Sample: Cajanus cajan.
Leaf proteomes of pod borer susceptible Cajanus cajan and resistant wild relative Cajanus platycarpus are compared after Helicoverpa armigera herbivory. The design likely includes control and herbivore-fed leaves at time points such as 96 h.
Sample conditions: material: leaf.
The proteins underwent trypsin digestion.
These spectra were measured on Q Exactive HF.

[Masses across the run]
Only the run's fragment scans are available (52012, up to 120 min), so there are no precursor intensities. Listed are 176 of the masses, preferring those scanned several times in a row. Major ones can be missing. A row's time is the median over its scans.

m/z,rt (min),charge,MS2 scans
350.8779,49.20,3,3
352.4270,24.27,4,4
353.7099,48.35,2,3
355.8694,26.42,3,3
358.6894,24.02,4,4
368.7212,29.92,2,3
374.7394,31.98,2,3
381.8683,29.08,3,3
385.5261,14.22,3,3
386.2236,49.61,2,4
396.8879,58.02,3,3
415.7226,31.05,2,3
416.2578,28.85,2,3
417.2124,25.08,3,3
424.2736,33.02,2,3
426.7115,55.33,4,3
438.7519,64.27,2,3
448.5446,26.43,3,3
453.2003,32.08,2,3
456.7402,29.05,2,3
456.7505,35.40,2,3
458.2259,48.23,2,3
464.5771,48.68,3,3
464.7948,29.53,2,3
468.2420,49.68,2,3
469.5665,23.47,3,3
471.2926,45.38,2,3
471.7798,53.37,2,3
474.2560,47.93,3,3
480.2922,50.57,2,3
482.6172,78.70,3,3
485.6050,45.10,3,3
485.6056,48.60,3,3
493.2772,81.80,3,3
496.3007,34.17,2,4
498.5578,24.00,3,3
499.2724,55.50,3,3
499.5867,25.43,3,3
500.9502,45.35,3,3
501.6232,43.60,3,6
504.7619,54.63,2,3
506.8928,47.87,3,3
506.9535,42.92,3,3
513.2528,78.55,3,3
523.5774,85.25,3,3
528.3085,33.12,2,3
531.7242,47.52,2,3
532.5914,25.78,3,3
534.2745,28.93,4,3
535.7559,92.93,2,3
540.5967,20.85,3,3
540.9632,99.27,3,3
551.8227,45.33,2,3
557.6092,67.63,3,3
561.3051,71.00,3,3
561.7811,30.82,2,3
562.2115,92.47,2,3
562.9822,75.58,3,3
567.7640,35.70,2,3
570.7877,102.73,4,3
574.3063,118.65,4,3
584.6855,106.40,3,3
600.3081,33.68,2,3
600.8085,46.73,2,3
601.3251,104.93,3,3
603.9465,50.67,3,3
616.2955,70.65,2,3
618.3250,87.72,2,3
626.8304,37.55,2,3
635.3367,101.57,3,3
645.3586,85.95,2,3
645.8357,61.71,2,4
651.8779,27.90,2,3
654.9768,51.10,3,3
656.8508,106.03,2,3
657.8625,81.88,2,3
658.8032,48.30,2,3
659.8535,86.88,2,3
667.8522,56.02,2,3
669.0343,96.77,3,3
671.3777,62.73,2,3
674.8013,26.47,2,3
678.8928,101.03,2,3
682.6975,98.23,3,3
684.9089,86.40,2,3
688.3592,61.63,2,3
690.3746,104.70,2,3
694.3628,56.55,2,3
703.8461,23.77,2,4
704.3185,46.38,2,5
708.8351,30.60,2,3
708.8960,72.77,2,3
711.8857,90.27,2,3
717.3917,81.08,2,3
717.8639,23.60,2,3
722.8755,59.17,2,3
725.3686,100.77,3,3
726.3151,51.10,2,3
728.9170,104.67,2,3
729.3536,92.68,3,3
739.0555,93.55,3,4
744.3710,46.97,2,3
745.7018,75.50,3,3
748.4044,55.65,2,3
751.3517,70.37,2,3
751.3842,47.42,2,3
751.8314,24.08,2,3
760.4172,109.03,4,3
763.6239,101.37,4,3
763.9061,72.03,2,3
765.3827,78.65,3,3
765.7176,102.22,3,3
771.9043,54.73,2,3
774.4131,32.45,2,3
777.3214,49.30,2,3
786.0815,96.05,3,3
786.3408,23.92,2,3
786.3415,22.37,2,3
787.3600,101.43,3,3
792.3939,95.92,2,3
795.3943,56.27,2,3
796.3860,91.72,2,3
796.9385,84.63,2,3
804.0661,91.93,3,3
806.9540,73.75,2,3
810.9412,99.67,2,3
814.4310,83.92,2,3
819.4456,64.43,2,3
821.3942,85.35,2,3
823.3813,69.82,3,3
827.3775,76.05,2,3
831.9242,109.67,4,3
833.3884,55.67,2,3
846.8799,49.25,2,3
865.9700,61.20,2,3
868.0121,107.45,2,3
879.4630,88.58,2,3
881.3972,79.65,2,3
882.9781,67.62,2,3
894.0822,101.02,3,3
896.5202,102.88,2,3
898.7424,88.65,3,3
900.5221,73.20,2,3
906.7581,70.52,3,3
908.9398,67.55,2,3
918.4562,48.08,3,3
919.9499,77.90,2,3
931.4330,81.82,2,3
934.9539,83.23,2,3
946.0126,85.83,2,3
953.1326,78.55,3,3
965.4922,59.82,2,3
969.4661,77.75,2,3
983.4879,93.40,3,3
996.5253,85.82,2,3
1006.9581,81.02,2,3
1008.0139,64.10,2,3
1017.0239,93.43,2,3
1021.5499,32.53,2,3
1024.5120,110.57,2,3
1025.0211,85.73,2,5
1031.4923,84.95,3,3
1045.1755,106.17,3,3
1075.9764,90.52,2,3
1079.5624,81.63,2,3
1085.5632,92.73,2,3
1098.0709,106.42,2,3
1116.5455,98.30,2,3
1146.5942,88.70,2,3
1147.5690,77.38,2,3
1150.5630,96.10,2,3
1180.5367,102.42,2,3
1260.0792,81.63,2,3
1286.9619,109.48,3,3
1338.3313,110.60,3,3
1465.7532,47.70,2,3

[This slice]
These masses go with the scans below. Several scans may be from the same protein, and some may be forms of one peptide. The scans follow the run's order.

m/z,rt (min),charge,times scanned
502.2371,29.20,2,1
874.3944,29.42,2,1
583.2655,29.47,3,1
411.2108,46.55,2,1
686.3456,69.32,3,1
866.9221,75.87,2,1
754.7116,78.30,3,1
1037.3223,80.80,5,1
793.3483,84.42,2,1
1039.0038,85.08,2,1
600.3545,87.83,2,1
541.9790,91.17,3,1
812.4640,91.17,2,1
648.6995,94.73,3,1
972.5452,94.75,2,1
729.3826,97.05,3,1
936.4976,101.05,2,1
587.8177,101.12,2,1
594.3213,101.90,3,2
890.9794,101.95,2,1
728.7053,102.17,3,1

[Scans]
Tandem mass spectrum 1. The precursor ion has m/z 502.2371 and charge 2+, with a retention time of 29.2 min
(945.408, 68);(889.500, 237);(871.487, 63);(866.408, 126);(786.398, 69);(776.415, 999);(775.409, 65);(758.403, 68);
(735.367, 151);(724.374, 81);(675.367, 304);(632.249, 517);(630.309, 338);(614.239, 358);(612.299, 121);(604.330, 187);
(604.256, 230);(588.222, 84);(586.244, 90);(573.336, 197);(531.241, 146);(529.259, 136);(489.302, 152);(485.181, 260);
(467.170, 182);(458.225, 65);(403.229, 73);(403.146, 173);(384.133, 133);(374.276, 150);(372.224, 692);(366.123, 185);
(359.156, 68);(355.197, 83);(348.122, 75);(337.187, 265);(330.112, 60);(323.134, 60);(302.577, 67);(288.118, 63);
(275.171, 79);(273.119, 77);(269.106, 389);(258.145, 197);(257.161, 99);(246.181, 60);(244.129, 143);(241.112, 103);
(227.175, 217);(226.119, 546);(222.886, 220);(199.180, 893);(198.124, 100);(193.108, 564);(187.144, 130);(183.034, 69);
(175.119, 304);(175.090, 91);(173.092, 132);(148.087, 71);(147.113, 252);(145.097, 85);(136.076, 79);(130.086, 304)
What it could be:
* HMDTFPQK, 99%
Explained peaks: 130.086 y1-NH3+, 147.113 y1+, 241.112 a2+, 257.161 y2-H2O+, 258.145 y2-NH3+, 269.106 b2+, 275.171 y2+, 330.112 MDT-H2O internal, 348.122 MDT internal, 355.197 y3-NH3+, 366.123 b3-H2O+, 372.224 y3+, 384.133 b3+, 467.170 b4-H2O+, 485.181 b4+, 604.256 a5+, 614.239 b5-H2O+, 632.249 b5+, 735.367 y6+, 866.408 y7+

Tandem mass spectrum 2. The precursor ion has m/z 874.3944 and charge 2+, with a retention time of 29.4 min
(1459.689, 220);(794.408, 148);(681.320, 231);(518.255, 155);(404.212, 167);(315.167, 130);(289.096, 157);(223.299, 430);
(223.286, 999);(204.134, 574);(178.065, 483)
What it could be:
* C[+57.0215]QGGANAGHTIYNAEGK, 90%
Explained peaks: 204.134 y2+, 289.096 b2+, 315.167 y3-H2O+, 404.212 y4+, 518.255 y5+, 681.320 y6+, 794.408 y7+, 1459.689 y15+

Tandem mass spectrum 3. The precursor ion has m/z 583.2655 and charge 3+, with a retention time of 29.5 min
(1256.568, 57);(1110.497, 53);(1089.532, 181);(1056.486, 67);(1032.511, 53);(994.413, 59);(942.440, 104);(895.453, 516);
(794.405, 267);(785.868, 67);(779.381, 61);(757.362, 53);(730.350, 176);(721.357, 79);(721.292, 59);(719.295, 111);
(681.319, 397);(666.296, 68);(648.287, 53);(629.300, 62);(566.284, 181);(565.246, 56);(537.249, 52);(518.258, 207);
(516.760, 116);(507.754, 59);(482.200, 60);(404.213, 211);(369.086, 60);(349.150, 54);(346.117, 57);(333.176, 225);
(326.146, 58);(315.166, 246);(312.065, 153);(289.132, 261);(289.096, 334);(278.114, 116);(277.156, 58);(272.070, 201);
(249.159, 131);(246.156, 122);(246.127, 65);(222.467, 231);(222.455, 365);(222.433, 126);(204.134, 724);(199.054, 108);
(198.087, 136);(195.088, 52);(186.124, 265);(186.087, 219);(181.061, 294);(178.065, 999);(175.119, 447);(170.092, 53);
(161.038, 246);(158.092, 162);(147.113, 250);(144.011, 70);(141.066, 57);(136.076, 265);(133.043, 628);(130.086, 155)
The same neutral mass as scan 2, at another charge and at about the same time. The peaks in common include that scan's b2+, y2+, y4+, y5+, y6+ and y7+.
What it could be:
* C[+57.0215]QGGANAGHTIYNAEGK, 99%
Explained peaks: 130.086 y1-NH3+, 133.043 a1+, 136.076 immonium Y, 147.113 y1+, 158.092 QG-CO internal, 186.087 QG internal, 186.124 y2-H2O+, 195.088 GH internal, 204.134 y2+, 249.159 IY-CO internal, 272.070 b2-NH3+, 277.156 IY internal, 278.114 YN internal, 289.096 b2+, 315.166 y3-H2O+, 333.176 y3+, 346.117 b3+, 349.150 YNA internal, 404.213 y4+, 507.754 y9-H2O++, 516.760 y9++, 518.258 y5+, 629.300 y12-NH3++, 681.319 y6+, 730.350 y15++, 785.868 y16-NH3++, 794.405 y7+, 895.453 y8+, 1032.511 y9+, 1089.532 y10+

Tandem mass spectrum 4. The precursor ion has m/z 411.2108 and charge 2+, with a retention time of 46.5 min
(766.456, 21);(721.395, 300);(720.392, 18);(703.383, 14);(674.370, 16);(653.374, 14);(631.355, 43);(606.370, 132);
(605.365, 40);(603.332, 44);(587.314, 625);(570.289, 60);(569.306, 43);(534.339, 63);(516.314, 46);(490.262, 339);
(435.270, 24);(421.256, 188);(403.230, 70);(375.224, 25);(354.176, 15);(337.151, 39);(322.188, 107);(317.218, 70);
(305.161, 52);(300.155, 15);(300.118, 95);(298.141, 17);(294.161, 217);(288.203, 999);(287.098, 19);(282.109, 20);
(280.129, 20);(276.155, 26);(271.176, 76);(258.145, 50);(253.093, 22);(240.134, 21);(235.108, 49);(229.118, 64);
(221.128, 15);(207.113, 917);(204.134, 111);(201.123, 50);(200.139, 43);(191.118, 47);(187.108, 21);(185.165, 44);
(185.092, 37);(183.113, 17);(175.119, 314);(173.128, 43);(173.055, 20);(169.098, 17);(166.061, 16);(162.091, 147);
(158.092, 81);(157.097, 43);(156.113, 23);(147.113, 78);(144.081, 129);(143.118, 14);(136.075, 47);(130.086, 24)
What it could be:
* SFPSDLR, 85%
Explained peaks: 157.097 PS-CO internal, 158.092 y1-NH3+, 175.119 y1+, 185.092 PS internal, 201.123 DL-CO internal, 207.113 a2+, 229.118 DL internal, 235.108 b2+, 271.176 y2-NH3+, 282.109 PSD-H2O internal, 288.203 y2+, 294.161 y5++, 300.118 PSD internal, 403.230 y3+, 490.262 y4+, 569.306 y5-H2O+, 570.289 y5-NH3+, 587.314 y5+

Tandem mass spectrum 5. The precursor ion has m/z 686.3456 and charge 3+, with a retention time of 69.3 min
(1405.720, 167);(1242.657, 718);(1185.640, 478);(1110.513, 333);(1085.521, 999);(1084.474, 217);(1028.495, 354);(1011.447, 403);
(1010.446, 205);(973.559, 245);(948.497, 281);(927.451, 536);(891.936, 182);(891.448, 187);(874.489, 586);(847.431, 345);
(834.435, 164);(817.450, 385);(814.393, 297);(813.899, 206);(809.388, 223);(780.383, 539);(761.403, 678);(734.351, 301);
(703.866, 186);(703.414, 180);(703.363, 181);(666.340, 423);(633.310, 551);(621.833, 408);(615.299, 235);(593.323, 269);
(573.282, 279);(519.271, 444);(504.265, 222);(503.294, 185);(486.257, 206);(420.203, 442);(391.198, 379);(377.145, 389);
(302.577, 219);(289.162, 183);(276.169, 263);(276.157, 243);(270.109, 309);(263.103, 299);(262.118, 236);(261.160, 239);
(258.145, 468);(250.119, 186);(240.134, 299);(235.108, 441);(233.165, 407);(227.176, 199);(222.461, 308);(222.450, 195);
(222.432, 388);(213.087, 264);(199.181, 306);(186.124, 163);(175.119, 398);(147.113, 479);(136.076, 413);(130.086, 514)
What it could be:
* FKDFNYGPDVLKEEVEK, 99%
Explained peaks: 130.086 y1-NH3+, 136.076 immonium Y, 147.113 y1+, 258.145 y2-H2O+, 270.109 GPD internal, 276.157 y2+, 276.169 b2+, 377.145 DFN internal, 391.198 b3+, 486.257 y4-H2O+, 504.265 y4+, 593.323 y10++, 615.299 y5-H2O+, 621.833 y11++, 633.310 y5+, 703.363 y12++, 703.866 b12-H2O++, 761.403 y6+, 874.489 y7+, 891.448 b15++, 973.559 y8+, 1084.474 b9+, 1185.640 y10+, 1242.657 y11+, 1405.720 y12+

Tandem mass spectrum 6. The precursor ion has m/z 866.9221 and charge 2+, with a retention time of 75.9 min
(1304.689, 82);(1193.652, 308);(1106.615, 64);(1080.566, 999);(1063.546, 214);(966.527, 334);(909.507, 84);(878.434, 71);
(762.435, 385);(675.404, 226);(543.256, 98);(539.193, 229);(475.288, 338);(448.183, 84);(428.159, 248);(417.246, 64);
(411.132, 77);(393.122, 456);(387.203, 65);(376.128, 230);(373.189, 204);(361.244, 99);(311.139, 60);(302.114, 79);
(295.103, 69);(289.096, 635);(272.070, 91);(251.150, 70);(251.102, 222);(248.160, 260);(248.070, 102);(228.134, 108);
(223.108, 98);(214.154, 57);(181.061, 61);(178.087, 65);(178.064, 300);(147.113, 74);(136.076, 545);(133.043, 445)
What it could be:
* YSC[+57.0215]QINGFSSLNLTK selected as M+1, 99%
Explained peaks: 133.043 immonium C(cam), 136.076 immonium Y, 147.113 y1+, 223.108 a2+, 228.134 IN internal, 248.070 SC[+57.0215] internal, 248.160 y2+, 251.102 b2+, 289.096 C[+57.0215]Q internal, 361.244 y3+, 376.128 SC[+57.0215]Q internal, 393.122 b3-H2O+, 411.132 b3+, 475.288 y4+, 539.193 b4+, 675.404 y6+, 762.435 y7+, 909.507 y8+, 966.527 y9+, 1063.546 y10-NH3+, 1080.566 y10+, 1193.652 y11+, 1304.689 y12-NH3+

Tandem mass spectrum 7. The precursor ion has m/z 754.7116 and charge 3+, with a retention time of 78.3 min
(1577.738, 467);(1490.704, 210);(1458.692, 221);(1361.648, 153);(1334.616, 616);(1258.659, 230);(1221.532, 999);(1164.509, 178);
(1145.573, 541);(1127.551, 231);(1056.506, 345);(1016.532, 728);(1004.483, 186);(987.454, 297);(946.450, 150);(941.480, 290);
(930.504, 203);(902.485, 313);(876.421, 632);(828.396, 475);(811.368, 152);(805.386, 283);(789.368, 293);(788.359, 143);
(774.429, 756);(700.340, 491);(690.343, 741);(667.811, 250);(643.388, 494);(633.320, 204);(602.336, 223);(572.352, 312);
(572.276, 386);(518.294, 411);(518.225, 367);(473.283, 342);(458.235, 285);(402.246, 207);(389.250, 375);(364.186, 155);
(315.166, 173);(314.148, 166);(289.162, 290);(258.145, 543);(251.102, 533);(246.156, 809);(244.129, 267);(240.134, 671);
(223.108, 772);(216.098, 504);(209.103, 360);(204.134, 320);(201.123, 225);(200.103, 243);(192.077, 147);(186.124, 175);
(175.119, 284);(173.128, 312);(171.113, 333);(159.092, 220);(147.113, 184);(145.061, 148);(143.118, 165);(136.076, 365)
What it could be:
* IGSLSQVSGVLGC[+57.0215]QWGDEGKGK, 99%
Explained peaks: 143.118 a2+, 147.113 y1+, 159.092 immonium W, 171.113 b2+, 186.124 y2-H2O+, 204.134 y2+, 240.134 b3-H2O+, 244.129 VSG internal, 258.145 b3+, 315.166 SQV internal, 389.250 y4+, 518.294 y5+, 633.320 y6+, 667.811 y12++, 690.343 y7+, 789.368 y15++, 876.421 y8+, 946.450 y18++, 987.454 y9-NH3+, 1004.483 y9+, 1164.509 y10+, 1221.532 y11+, 1334.616 y12+, 1490.704 y14+, 1577.738 y15+
Likely interfering peptide: SYLENQMAVALGGR (2+, m/z 754.88): 175.119 y1+, 251.102 b2+, 289.162 y3+, 364.186 b3+, 402.246 y4+, 473.283 y5+, 572.352 y6+, 643.388 y7+, 774.429 y8+, 902.485 y9+, 1016.532 y10+, 1145.573 y11+, 1258.659 y12+

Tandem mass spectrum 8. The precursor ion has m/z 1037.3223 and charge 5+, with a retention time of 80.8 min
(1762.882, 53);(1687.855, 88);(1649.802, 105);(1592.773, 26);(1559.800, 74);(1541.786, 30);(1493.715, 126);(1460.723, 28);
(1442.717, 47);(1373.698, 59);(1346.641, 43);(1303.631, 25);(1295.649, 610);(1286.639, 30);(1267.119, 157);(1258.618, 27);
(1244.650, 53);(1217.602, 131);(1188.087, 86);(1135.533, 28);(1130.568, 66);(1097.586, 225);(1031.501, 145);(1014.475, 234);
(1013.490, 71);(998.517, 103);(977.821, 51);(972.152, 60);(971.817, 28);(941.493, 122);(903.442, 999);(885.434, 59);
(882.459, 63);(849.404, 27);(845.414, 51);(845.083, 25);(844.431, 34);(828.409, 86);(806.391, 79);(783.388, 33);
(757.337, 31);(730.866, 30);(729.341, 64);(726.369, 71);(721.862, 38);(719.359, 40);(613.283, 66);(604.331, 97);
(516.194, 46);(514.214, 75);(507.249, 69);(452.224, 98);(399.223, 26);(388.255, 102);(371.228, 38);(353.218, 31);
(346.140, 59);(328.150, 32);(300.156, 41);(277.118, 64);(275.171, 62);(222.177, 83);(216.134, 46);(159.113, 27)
What it could be: not identified

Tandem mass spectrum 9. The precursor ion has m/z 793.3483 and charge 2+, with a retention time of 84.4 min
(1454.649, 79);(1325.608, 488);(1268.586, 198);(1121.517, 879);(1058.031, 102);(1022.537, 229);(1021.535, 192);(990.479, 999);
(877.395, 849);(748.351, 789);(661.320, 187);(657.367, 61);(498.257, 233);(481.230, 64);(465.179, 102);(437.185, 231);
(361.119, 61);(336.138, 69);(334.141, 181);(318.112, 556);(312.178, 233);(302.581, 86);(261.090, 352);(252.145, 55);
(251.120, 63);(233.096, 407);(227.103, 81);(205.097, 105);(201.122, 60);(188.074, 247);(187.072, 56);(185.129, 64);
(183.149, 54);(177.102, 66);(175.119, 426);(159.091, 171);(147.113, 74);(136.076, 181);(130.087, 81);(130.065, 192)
What it could be: unidentified

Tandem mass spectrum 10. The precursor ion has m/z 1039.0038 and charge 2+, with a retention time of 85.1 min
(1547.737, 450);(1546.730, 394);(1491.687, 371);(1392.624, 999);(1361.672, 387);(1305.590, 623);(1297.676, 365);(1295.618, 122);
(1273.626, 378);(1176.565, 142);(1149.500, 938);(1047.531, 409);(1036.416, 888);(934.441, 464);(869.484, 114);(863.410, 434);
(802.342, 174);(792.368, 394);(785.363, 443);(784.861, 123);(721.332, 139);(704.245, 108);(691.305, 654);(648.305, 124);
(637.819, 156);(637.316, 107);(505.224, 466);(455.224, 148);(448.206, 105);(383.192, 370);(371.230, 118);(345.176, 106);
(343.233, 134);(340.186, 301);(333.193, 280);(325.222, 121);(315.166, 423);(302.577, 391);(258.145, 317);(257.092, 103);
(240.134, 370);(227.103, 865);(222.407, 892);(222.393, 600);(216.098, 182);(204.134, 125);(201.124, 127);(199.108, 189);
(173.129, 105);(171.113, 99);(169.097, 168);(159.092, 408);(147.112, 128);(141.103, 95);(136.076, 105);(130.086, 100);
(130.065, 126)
Compared with scan 7, the neutral mass is about 185.12 Da lighter. Shared peaks include scan 7's b2+, b3+, y1+ and y2+. Shifted by that mass: that scan's y6+ to 448.206 (y4+ here), y7+ to 505.224 (y5+ here), y8+ to 691.305 (y6+ here), y11+ to 1036.416 (y9+ here), y12+ to 1149.500 (y10+ here).
What it could be:
* IGSLSQVSGVLGC[+57.0215]QWGDEGK, 99%
Explained peaks: 130.086 y1-NH3+, 147.112 y1+, 159.092 immonium W, 171.113 b2+, 173.129 SL-CO internal, 201.124 SL internal, 204.134 y2+, 216.098 SQ internal, 240.134 b3-H2O+, 258.145 b3+, 315.166 y3-H2O+, 343.233 a4+, 345.176 GSLS internal, 371.230 b4+, 448.206 y4+, 505.224 y5+, 691.305 y6+, 802.342 y7-NH3+, 1036.416 y9+, 1149.500 y10+, 1305.590 y12+, 1392.624 y13+, 1491.687 y14+

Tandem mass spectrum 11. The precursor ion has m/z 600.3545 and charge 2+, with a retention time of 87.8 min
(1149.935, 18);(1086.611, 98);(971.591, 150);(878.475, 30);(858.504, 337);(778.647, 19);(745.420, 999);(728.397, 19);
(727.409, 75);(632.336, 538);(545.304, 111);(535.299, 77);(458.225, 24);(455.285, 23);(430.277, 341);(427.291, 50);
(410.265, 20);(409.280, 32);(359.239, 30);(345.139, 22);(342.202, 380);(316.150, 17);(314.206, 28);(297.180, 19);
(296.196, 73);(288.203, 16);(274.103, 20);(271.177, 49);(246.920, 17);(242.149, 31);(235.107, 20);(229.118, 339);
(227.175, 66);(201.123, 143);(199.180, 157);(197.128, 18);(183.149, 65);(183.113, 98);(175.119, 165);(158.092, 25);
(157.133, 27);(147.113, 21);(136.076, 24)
What it could be:
* LDLILSDAALR, 99%
Explained peaks: 158.092 y1-NH3+, 175.119 y1+, 199.180 LI-CO internal, 201.123 a2+, 227.175 LI internal, 229.118 b2+, 271.177 y2-NH3+, 274.103 SDA internal, 288.203 y2+, 314.206 a3+, 316.150 LSD internal, 342.202 b3+, 345.139 SDAA internal, 359.239 y3+, 427.291 a4+, 430.277 y4+, 455.285 b4+, 535.299 y10-NH3++, 545.304 y5+, 632.336 y6+, 727.409 y7-H2O+, 728.397 y7-NH3+, 745.420 y7+, 858.504 y8+, 971.591 y9+, 1086.611 y10+

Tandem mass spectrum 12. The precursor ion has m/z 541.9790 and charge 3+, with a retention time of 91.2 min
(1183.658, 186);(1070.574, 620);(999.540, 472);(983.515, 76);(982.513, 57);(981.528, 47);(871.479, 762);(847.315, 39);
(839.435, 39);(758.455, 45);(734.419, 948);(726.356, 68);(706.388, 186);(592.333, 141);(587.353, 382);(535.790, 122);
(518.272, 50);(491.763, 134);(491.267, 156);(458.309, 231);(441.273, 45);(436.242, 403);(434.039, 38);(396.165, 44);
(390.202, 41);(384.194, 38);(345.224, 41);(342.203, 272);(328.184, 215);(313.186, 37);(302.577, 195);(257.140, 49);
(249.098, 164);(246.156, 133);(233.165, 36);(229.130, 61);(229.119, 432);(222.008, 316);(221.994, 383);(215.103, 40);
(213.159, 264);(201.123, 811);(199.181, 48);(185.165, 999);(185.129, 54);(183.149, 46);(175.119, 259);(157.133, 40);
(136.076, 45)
What it could be:
* LVDILAQHFEIVAR, 99%
Explained peaks: 157.133 LA-CO internal, 175.119 y1+, 185.129 LA internal, 185.165 a2+, 201.123 DI-CO internal, 213.159 b2+, 215.103 VD internal, 229.119 DI internal, 229.130 y2-NH3+, 246.156 y2+, 313.186 LAQ internal, 328.184 b3+, 342.203 DIL internal, 345.224 y3+, 390.202 FEI internal, 436.242 y7++, 441.273 b4+, 458.309 y4+, 491.267 y8-H2O++, 491.763 y8-NH3++, 535.790 y9++, 587.353 y5+, 592.333 y10++, 706.388 y12++, 734.419 y6+, 871.479 y7+, 981.528 y8-H2O+, 982.513 y8-NH3+, 999.540 y8+, 1070.574 y9+, 1183.658 y10+

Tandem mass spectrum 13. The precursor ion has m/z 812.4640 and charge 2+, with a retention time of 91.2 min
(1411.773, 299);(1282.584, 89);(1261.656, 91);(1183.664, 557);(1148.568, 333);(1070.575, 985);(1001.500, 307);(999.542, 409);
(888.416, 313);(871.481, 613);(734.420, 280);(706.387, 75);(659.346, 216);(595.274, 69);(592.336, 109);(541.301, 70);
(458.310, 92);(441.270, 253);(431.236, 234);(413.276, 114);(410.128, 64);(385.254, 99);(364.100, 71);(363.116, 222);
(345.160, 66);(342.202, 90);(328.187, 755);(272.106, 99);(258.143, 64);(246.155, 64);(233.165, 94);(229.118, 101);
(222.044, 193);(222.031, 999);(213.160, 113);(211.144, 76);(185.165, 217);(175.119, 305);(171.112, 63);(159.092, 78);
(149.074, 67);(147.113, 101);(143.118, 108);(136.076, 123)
The same neutral mass as scan 12, at another charge and at about the same time. The peaks in common include scan 12's y4+, y6+, y7+, y8+, y9+, y10+, y10++ and y12++.
What it could be:
* LVDILAQHFEIVAR, 99%
Explained peaks: 143.118 VA-CO internal, 171.112 VA internal, 175.119 y1+, 185.165 a2+, 213.160 b2+, 229.118 DI internal, 246.155 y2+, 328.187 b3+, 342.202 DIL internal, 413.276 a4+, 441.270 b4+, 458.310 y4+, 592.336 y10++, 706.387 y12++, 734.420 y6+, 871.481 y7+, 999.542 y8+, 1070.575 y9+, 1183.664 y10+, 1411.773 y12+

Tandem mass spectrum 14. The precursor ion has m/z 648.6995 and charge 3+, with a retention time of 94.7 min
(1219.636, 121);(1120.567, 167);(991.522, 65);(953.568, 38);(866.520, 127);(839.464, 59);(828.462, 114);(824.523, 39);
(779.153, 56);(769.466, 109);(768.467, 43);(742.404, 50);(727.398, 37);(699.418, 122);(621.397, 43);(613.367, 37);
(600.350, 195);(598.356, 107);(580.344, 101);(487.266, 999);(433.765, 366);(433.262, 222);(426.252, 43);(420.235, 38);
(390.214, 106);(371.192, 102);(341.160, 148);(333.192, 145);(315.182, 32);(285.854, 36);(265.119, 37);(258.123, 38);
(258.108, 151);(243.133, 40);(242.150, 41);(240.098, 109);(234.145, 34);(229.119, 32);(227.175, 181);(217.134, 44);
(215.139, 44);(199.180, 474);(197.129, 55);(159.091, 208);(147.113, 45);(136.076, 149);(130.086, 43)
What it could be:
* LLEQLKVEYEVLPGWK, 99%
Explained peaks: 130.086 y1-NH3+, 136.076 immonium Y, 147.113 y1+, 159.091 immonium W, 199.180 a2+, 215.139 LE-CO internal, 227.175 b2+, 229.119 VE internal, 240.098 EQ-H2O internal, 242.150 QL internal, 243.133 LE internal, 258.108 EQ internal, 315.182 y2-H2O+, 333.192 y2+, 341.160 PGW internal, 371.192 LEQ internal, 390.214 y3+, 487.266 y4+, 600.350 y5+, 699.418 y6+, 824.523 b7+, 828.462 y7+, 953.568 b8+, 991.522 y8+, 1120.567 y9+, 1219.636 y10+

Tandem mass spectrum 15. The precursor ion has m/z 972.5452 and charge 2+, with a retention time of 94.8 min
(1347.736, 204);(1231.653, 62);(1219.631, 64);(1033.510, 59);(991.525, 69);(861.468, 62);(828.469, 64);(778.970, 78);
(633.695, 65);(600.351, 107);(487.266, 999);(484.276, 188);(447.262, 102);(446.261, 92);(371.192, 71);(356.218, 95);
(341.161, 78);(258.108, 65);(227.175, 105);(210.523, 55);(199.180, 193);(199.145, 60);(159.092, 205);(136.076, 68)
The same neutral mass as scan 14, at another charge and at about the same time. The peaks in common include scan 14's b2+, y4+, y5+, y7+, y8+ and y10+.
What it could be:
* LLEQLKVEYEVLPGWK, 99%
Explained peaks: 136.076 immonium Y, 159.092 immonium W, 199.180 a2+, 227.175 b2+, 258.108 EQ internal, 341.161 PGW internal, 356.218 b3+, 371.192 LEQ internal, 484.276 b4+, 487.266 y4+, 600.351 y5+, 828.469 y7+, 991.525 y8+, 1219.631 y10+, 1347.736 y11+

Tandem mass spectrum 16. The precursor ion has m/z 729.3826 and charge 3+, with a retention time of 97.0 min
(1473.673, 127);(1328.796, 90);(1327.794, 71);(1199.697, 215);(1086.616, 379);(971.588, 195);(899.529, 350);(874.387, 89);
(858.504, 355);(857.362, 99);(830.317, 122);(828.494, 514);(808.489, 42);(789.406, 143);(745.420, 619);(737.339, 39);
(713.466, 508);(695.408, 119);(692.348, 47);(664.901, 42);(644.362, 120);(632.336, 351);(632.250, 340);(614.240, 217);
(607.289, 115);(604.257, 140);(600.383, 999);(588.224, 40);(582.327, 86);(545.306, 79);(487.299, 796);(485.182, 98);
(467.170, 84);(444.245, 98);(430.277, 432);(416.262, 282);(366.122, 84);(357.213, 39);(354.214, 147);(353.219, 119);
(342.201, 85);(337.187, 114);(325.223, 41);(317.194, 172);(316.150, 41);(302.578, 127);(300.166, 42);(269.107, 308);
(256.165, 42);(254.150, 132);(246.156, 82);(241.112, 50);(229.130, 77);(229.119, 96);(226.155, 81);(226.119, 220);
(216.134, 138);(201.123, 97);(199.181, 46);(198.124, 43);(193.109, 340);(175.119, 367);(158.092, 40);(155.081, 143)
What it could be:
* HMDTFPQKLDLILSDAALR selected as M+2, 75%
* HMDTFPQ[+0.9840]KLDLILSDAALR selected as M+1, 15%
Explained peaks, taking the likeliest candidate: 158.092 y1-NH3+, 175.119 y1+, 241.112 a2+, 256.165 AAL internal, 269.107 b2+, 316.150 LSD internal, 342.201 LDL internal, 354.214 PQK internal, 357.213 KLD internal, 366.122 b3-H2O+, 430.277 y4+, 467.170 b4-H2O+, 485.182 b4+, 545.306 y5+, 582.327 PQKLD internal, 604.257 a5+, 607.289 b10++, 614.240 b5-H2O+, 632.250 b5+, 632.336 y6+, 695.408 PQKLDL internal, 745.420 y7+, 857.362 b7+, 858.504 y8+, 971.588 y9+, 1086.616 y10+, 1199.697 y11+, 1327.794 y12+, 1328.796 y12+ M+1

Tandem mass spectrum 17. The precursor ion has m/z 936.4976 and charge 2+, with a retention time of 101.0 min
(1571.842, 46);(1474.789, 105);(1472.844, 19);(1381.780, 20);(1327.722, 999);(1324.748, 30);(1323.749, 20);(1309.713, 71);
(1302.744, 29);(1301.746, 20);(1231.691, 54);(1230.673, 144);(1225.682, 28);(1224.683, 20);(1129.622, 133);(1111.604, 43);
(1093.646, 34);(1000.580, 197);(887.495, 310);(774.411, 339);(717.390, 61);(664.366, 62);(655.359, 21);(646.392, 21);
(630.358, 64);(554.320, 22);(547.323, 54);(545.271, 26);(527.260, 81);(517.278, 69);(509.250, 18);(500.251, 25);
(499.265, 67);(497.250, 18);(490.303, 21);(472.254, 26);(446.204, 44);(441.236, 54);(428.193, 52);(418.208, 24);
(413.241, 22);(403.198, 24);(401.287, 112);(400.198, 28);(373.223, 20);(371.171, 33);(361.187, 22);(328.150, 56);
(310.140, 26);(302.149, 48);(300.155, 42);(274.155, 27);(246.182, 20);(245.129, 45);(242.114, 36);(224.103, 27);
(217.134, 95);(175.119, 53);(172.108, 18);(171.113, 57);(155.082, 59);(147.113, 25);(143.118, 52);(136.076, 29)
What it could be:
* VGSGPFPTEILGSGGDLLR, 99%
Explained peaks: 155.082 GP internal, 175.119 y1+, 217.134 PF-CO internal, 224.103 SGP-H2O internal, 242.114 SGP internal, 245.129 PF internal, 302.149 GPF internal, 310.140 PTE-H2O internal, 328.150 PTE internal, 401.287 y3+, 413.241 EILG internal, 441.236 PTEI internal, 517.278 a6+, 527.260 b6-H2O+, 545.271 b6+, 554.320 PTEIL internal, 630.358 y6+, 655.359 y13-H2O++, 664.366 y13++, 717.390 y7+, 774.411 y8+, 887.495 y9+, 1000.580 y10+, 1111.604 y11-H2O+, 1129.622 y11+, 1230.673 y12+, 1309.713 y13-H2O+, 1327.722 y13+, 1474.789 y14+, 1571.842 y15+
Likely interfering peptide: GIEVGLAHGYLLVGPFVK (2+, m/z 935.04): 147.113 y1+, 171.113 b2+, 246.182 y2+, 300.155 b3+, 490.303 y4+, 547.323 y5+, 646.392 y6+

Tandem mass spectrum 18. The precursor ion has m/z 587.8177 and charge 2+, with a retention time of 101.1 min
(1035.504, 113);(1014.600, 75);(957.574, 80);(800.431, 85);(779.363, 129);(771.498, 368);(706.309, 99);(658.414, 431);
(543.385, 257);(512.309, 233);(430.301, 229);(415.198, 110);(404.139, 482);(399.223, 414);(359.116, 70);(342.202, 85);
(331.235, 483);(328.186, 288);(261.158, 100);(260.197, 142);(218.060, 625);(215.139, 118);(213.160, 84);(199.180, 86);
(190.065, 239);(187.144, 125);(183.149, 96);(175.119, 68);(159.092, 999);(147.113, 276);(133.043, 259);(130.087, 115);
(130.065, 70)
What it could be:
* C[+57.0215]GWLDIVALK, 99%
Explained peaks: 130.087 y1-NH3+, 133.043 a1+, 147.113 y1+, 159.092 immonium W, 190.065 a2+, 213.160 IV internal, 218.060 b2+, 260.197 y2+, 328.186 DIV internal, 331.235 y3+, 342.202 LDI internal, 399.223 DIVA internal, 404.139 b3+, 415.198 WLD internal, 430.301 y4+, 543.385 y5+, 658.414 y6+, 771.498 y7+, 957.574 y8+, 1014.600 y9+

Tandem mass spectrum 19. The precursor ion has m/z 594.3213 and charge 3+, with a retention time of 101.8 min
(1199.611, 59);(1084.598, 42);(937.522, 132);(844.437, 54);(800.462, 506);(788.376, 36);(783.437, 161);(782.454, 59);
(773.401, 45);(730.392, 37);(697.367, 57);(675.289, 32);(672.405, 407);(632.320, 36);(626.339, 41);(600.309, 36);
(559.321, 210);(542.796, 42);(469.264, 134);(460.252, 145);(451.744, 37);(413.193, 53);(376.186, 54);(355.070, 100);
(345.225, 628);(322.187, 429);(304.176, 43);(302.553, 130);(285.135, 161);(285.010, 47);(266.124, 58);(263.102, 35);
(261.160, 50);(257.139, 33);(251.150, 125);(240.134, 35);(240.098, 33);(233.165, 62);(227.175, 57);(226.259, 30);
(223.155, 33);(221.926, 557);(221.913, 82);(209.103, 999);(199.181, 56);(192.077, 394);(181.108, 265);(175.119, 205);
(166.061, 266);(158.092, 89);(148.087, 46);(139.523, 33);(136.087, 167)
What it could be:
* AHLLFDFHQLVDGLR, 99%
Explained peaks: 158.092 y1-NH3+, 175.119 y1+, 181.108 a2+, 199.181 LL-CO internal, 209.103 b2+, 223.155 HL-CO internal, 227.175 LL internal, 233.165 LF-CO internal, 251.150 HL internal, 257.139 FH-CO internal, 261.160 LF internal, 263.102 FD internal, 266.124 HQ internal, 285.135 FH internal, 304.176 b3-H2O+, 322.187 b3+, 345.225 y3+, 376.186 LFD internal, 413.193 FHQ internal, 460.252 y4+, 469.264 y8++, 542.796 y9++, 559.321 y5+, 600.309 y10++, 672.405 y6+, 697.367 b6+, 730.392 y12++, 782.454 y7-H2O+, 783.437 y7-NH3+, 800.462 y7+, 844.437 b7+, 937.522 y8+, 1084.598 y9+, 1199.611 y10+

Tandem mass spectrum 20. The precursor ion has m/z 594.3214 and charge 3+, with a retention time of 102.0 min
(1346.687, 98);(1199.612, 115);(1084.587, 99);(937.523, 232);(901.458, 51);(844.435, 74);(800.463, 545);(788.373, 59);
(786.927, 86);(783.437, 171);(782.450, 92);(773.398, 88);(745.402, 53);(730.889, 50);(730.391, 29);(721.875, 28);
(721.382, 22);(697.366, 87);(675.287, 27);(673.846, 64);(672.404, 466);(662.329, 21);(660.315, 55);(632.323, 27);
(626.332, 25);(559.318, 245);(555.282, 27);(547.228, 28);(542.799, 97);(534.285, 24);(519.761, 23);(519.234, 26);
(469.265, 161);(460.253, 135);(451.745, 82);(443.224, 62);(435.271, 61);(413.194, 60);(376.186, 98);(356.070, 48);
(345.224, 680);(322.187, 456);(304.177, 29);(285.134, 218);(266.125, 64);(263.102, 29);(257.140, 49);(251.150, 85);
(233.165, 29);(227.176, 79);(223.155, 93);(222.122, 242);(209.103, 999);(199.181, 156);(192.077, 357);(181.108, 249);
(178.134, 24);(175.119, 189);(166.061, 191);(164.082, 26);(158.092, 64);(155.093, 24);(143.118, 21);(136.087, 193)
Same precursor as scan 19 and at about the same time. Recurring here: that scan's y6+, y7+, y8+, y8++, y9+, y9++, y10+ and y12++.
What it could be:
* AHLLFDFHQLVDGLR, 99%
Explained peaks: 158.092 y1-NH3+, 175.119 y1+, 181.108 a2+, 199.181 LL-CO internal, 209.103 b2+, 223.155 HL-CO internal, 227.176 LL internal, 251.150 HL internal, 257.140 FH-CO internal, 263.102 FD internal, 266.125 HQ internal, 285.134 FH internal, 304.177 b3-H2O+, 322.187 b3+, 345.224 y3+, 376.186 LFD internal, 413.194 FHQ internal, 435.271 b4+, 443.224 y4-NH3+, 460.253 y4+, 469.265 y8++, 534.285 y9-NH3++, 542.799 y9++, 547.228 FDFH internal, 555.282 b9++, 559.318 y5+, 672.404 y6+, 673.846 y11++, 697.366 b6+, 721.382 y12-H2O++, 721.875 y12-NH3++, 730.391 y12++, 730.889 y12++ M+1, 782.450 y7-H2O+, 783.437 y7-NH3+, 786.927 y13++, 800.463 y7+, 844.435 b7+, 937.523 y8+, 1084.587 y9+, 1199.612 y10+, 1346.687 y11+

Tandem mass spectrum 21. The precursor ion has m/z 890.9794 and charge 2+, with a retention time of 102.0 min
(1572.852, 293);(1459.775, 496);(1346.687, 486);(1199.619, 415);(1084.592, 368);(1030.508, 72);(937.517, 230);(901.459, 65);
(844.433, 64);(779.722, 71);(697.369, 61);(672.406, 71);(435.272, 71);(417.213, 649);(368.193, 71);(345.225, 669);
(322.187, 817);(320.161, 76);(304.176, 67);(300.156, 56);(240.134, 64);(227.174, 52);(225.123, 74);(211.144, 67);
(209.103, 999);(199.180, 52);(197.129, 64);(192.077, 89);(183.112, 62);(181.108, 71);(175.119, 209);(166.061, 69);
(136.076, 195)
Same neutral mass as scan 20, in a different charge state and at about the same time. Shared peaks include that scan's b7+, y1+, y3+, y6+, y8+, y9+, y10+ and y11+.
What it could be:
* AHLLFDFHQLVDGLR, 99%
Explained peaks: 175.119 y1+, 181.108 a2+, 199.180 LL-CO internal, 209.103 b2+, 227.174 LL internal, 304.176 b3-H2O+, 322.187 b3+, 345.225 y3+, 435.272 b4+, 672.406 y6+, 697.369 b6+, 844.433 b7+, 937.517 y8+, 1084.592 y9+, 1199.619 y10+, 1346.687 y11+, 1459.775 y12+, 1572.852 y13+

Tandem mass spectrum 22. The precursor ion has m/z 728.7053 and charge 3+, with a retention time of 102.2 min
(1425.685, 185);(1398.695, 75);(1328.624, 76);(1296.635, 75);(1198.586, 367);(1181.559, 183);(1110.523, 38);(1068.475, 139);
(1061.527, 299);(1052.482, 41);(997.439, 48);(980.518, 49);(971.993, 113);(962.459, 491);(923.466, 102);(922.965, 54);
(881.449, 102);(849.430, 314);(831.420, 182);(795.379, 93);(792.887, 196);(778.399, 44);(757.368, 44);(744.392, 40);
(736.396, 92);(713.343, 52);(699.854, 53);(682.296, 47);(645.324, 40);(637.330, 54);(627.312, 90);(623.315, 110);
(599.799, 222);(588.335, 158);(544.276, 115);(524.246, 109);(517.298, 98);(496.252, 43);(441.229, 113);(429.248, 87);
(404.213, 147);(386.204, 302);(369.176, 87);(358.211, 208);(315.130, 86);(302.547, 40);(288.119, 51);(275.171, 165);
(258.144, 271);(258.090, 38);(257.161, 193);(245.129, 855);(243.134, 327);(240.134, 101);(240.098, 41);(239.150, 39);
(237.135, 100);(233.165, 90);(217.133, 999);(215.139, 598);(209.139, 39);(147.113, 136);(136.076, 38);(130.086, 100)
What it could be:
* LEPFIADTVHVMNEAIEQK, 99%
Explained peaks: 130.086 y1-NH3+, 147.113 y1+, 209.139 VH-CO internal, 215.139 a2+, 217.133 PF-CO internal, 237.135 VH internal, 243.134 b2+, 245.129 PF internal, 257.161 y2-H2O+, 258.144 y2-NH3+, 275.171 y2+, 288.119 ADT internal, 315.130 NEA internal, 358.211 PFI internal, 386.204 y3-H2O+, 404.213 y3+, 429.248 PFIA internal, 517.298 y4+, 544.276 PFIAD internal, 588.335 y5+, 599.799 y10++, 645.324 PFIADT internal, 699.854 y12++, 757.368 y13++, 792.887 y14++, 831.420 y7+, 849.430 y15++, 922.965 y16++, 923.466 y16++ M+1, 962.459 y8+, 1061.527 y9+, 1181.559 y10-NH3+, 1198.586 y10+, 1398.695 y12+

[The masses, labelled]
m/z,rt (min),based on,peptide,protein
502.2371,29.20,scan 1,HMDTFPQK,PURA
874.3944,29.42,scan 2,C[+57.0215]QGGANAGHTIYNAEGK,PURA
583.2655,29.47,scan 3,C[+57.0215]QGGANAGHTIYNAEGK,PURA
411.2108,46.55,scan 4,SFPSDLR,PURA
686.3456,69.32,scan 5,FKDFNYGPDVLKEEVEK,PURA
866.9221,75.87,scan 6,YSC[+57.0215]QINGFSSLNLTK selected as M+1,PURA
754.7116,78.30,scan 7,IGSLSQVSGVLGC[+57.0215]QWGDEGKGK,PURA
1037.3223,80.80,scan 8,unknown,-
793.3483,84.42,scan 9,unknown,-
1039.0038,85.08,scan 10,IGSLSQVSGVLGC[+57.0215]QWGDEGK,PURA
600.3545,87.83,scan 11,LDLILSDAALR,PURA
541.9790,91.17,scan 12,LVDILAQHFEIVAR,PURA
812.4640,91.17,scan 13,LVDILAQHFEIVAR,PURA
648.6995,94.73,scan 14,LLEQLKVEYEVLPGWK,PURA
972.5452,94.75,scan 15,LLEQLKVEYEVLPGWK,PURA
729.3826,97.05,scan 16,HMDTFPQKLDLILSDAALR selected as M+2 (uncertain),PURA
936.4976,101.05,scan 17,VGSGPFPTEILGSGGDLLR,PURA
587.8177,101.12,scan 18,C[+57.0215]GWLDIVALK,PURA
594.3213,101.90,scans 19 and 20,AHLLFDFHQLVDGLR,PURA
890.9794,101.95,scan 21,AHLLFDFHQLVDGLR,PURA
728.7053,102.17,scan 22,LEPFIADTVHVMNEAIEQK,PURA

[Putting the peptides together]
- Scans 1, 2, 3, 4, 5, 6, 7, 10, 11, 12, 13, 14, 15, 16, 17, 18, 19, 20, 21 and 22: 15 peptides of Adenylosuccinate synthetase, chloroplastic (PURA, A0A151TU70). These scans cover residues 57-109, 164-178, 214-249, 257-275, 333-351, 367-391 and 417-439 of its 485 residues.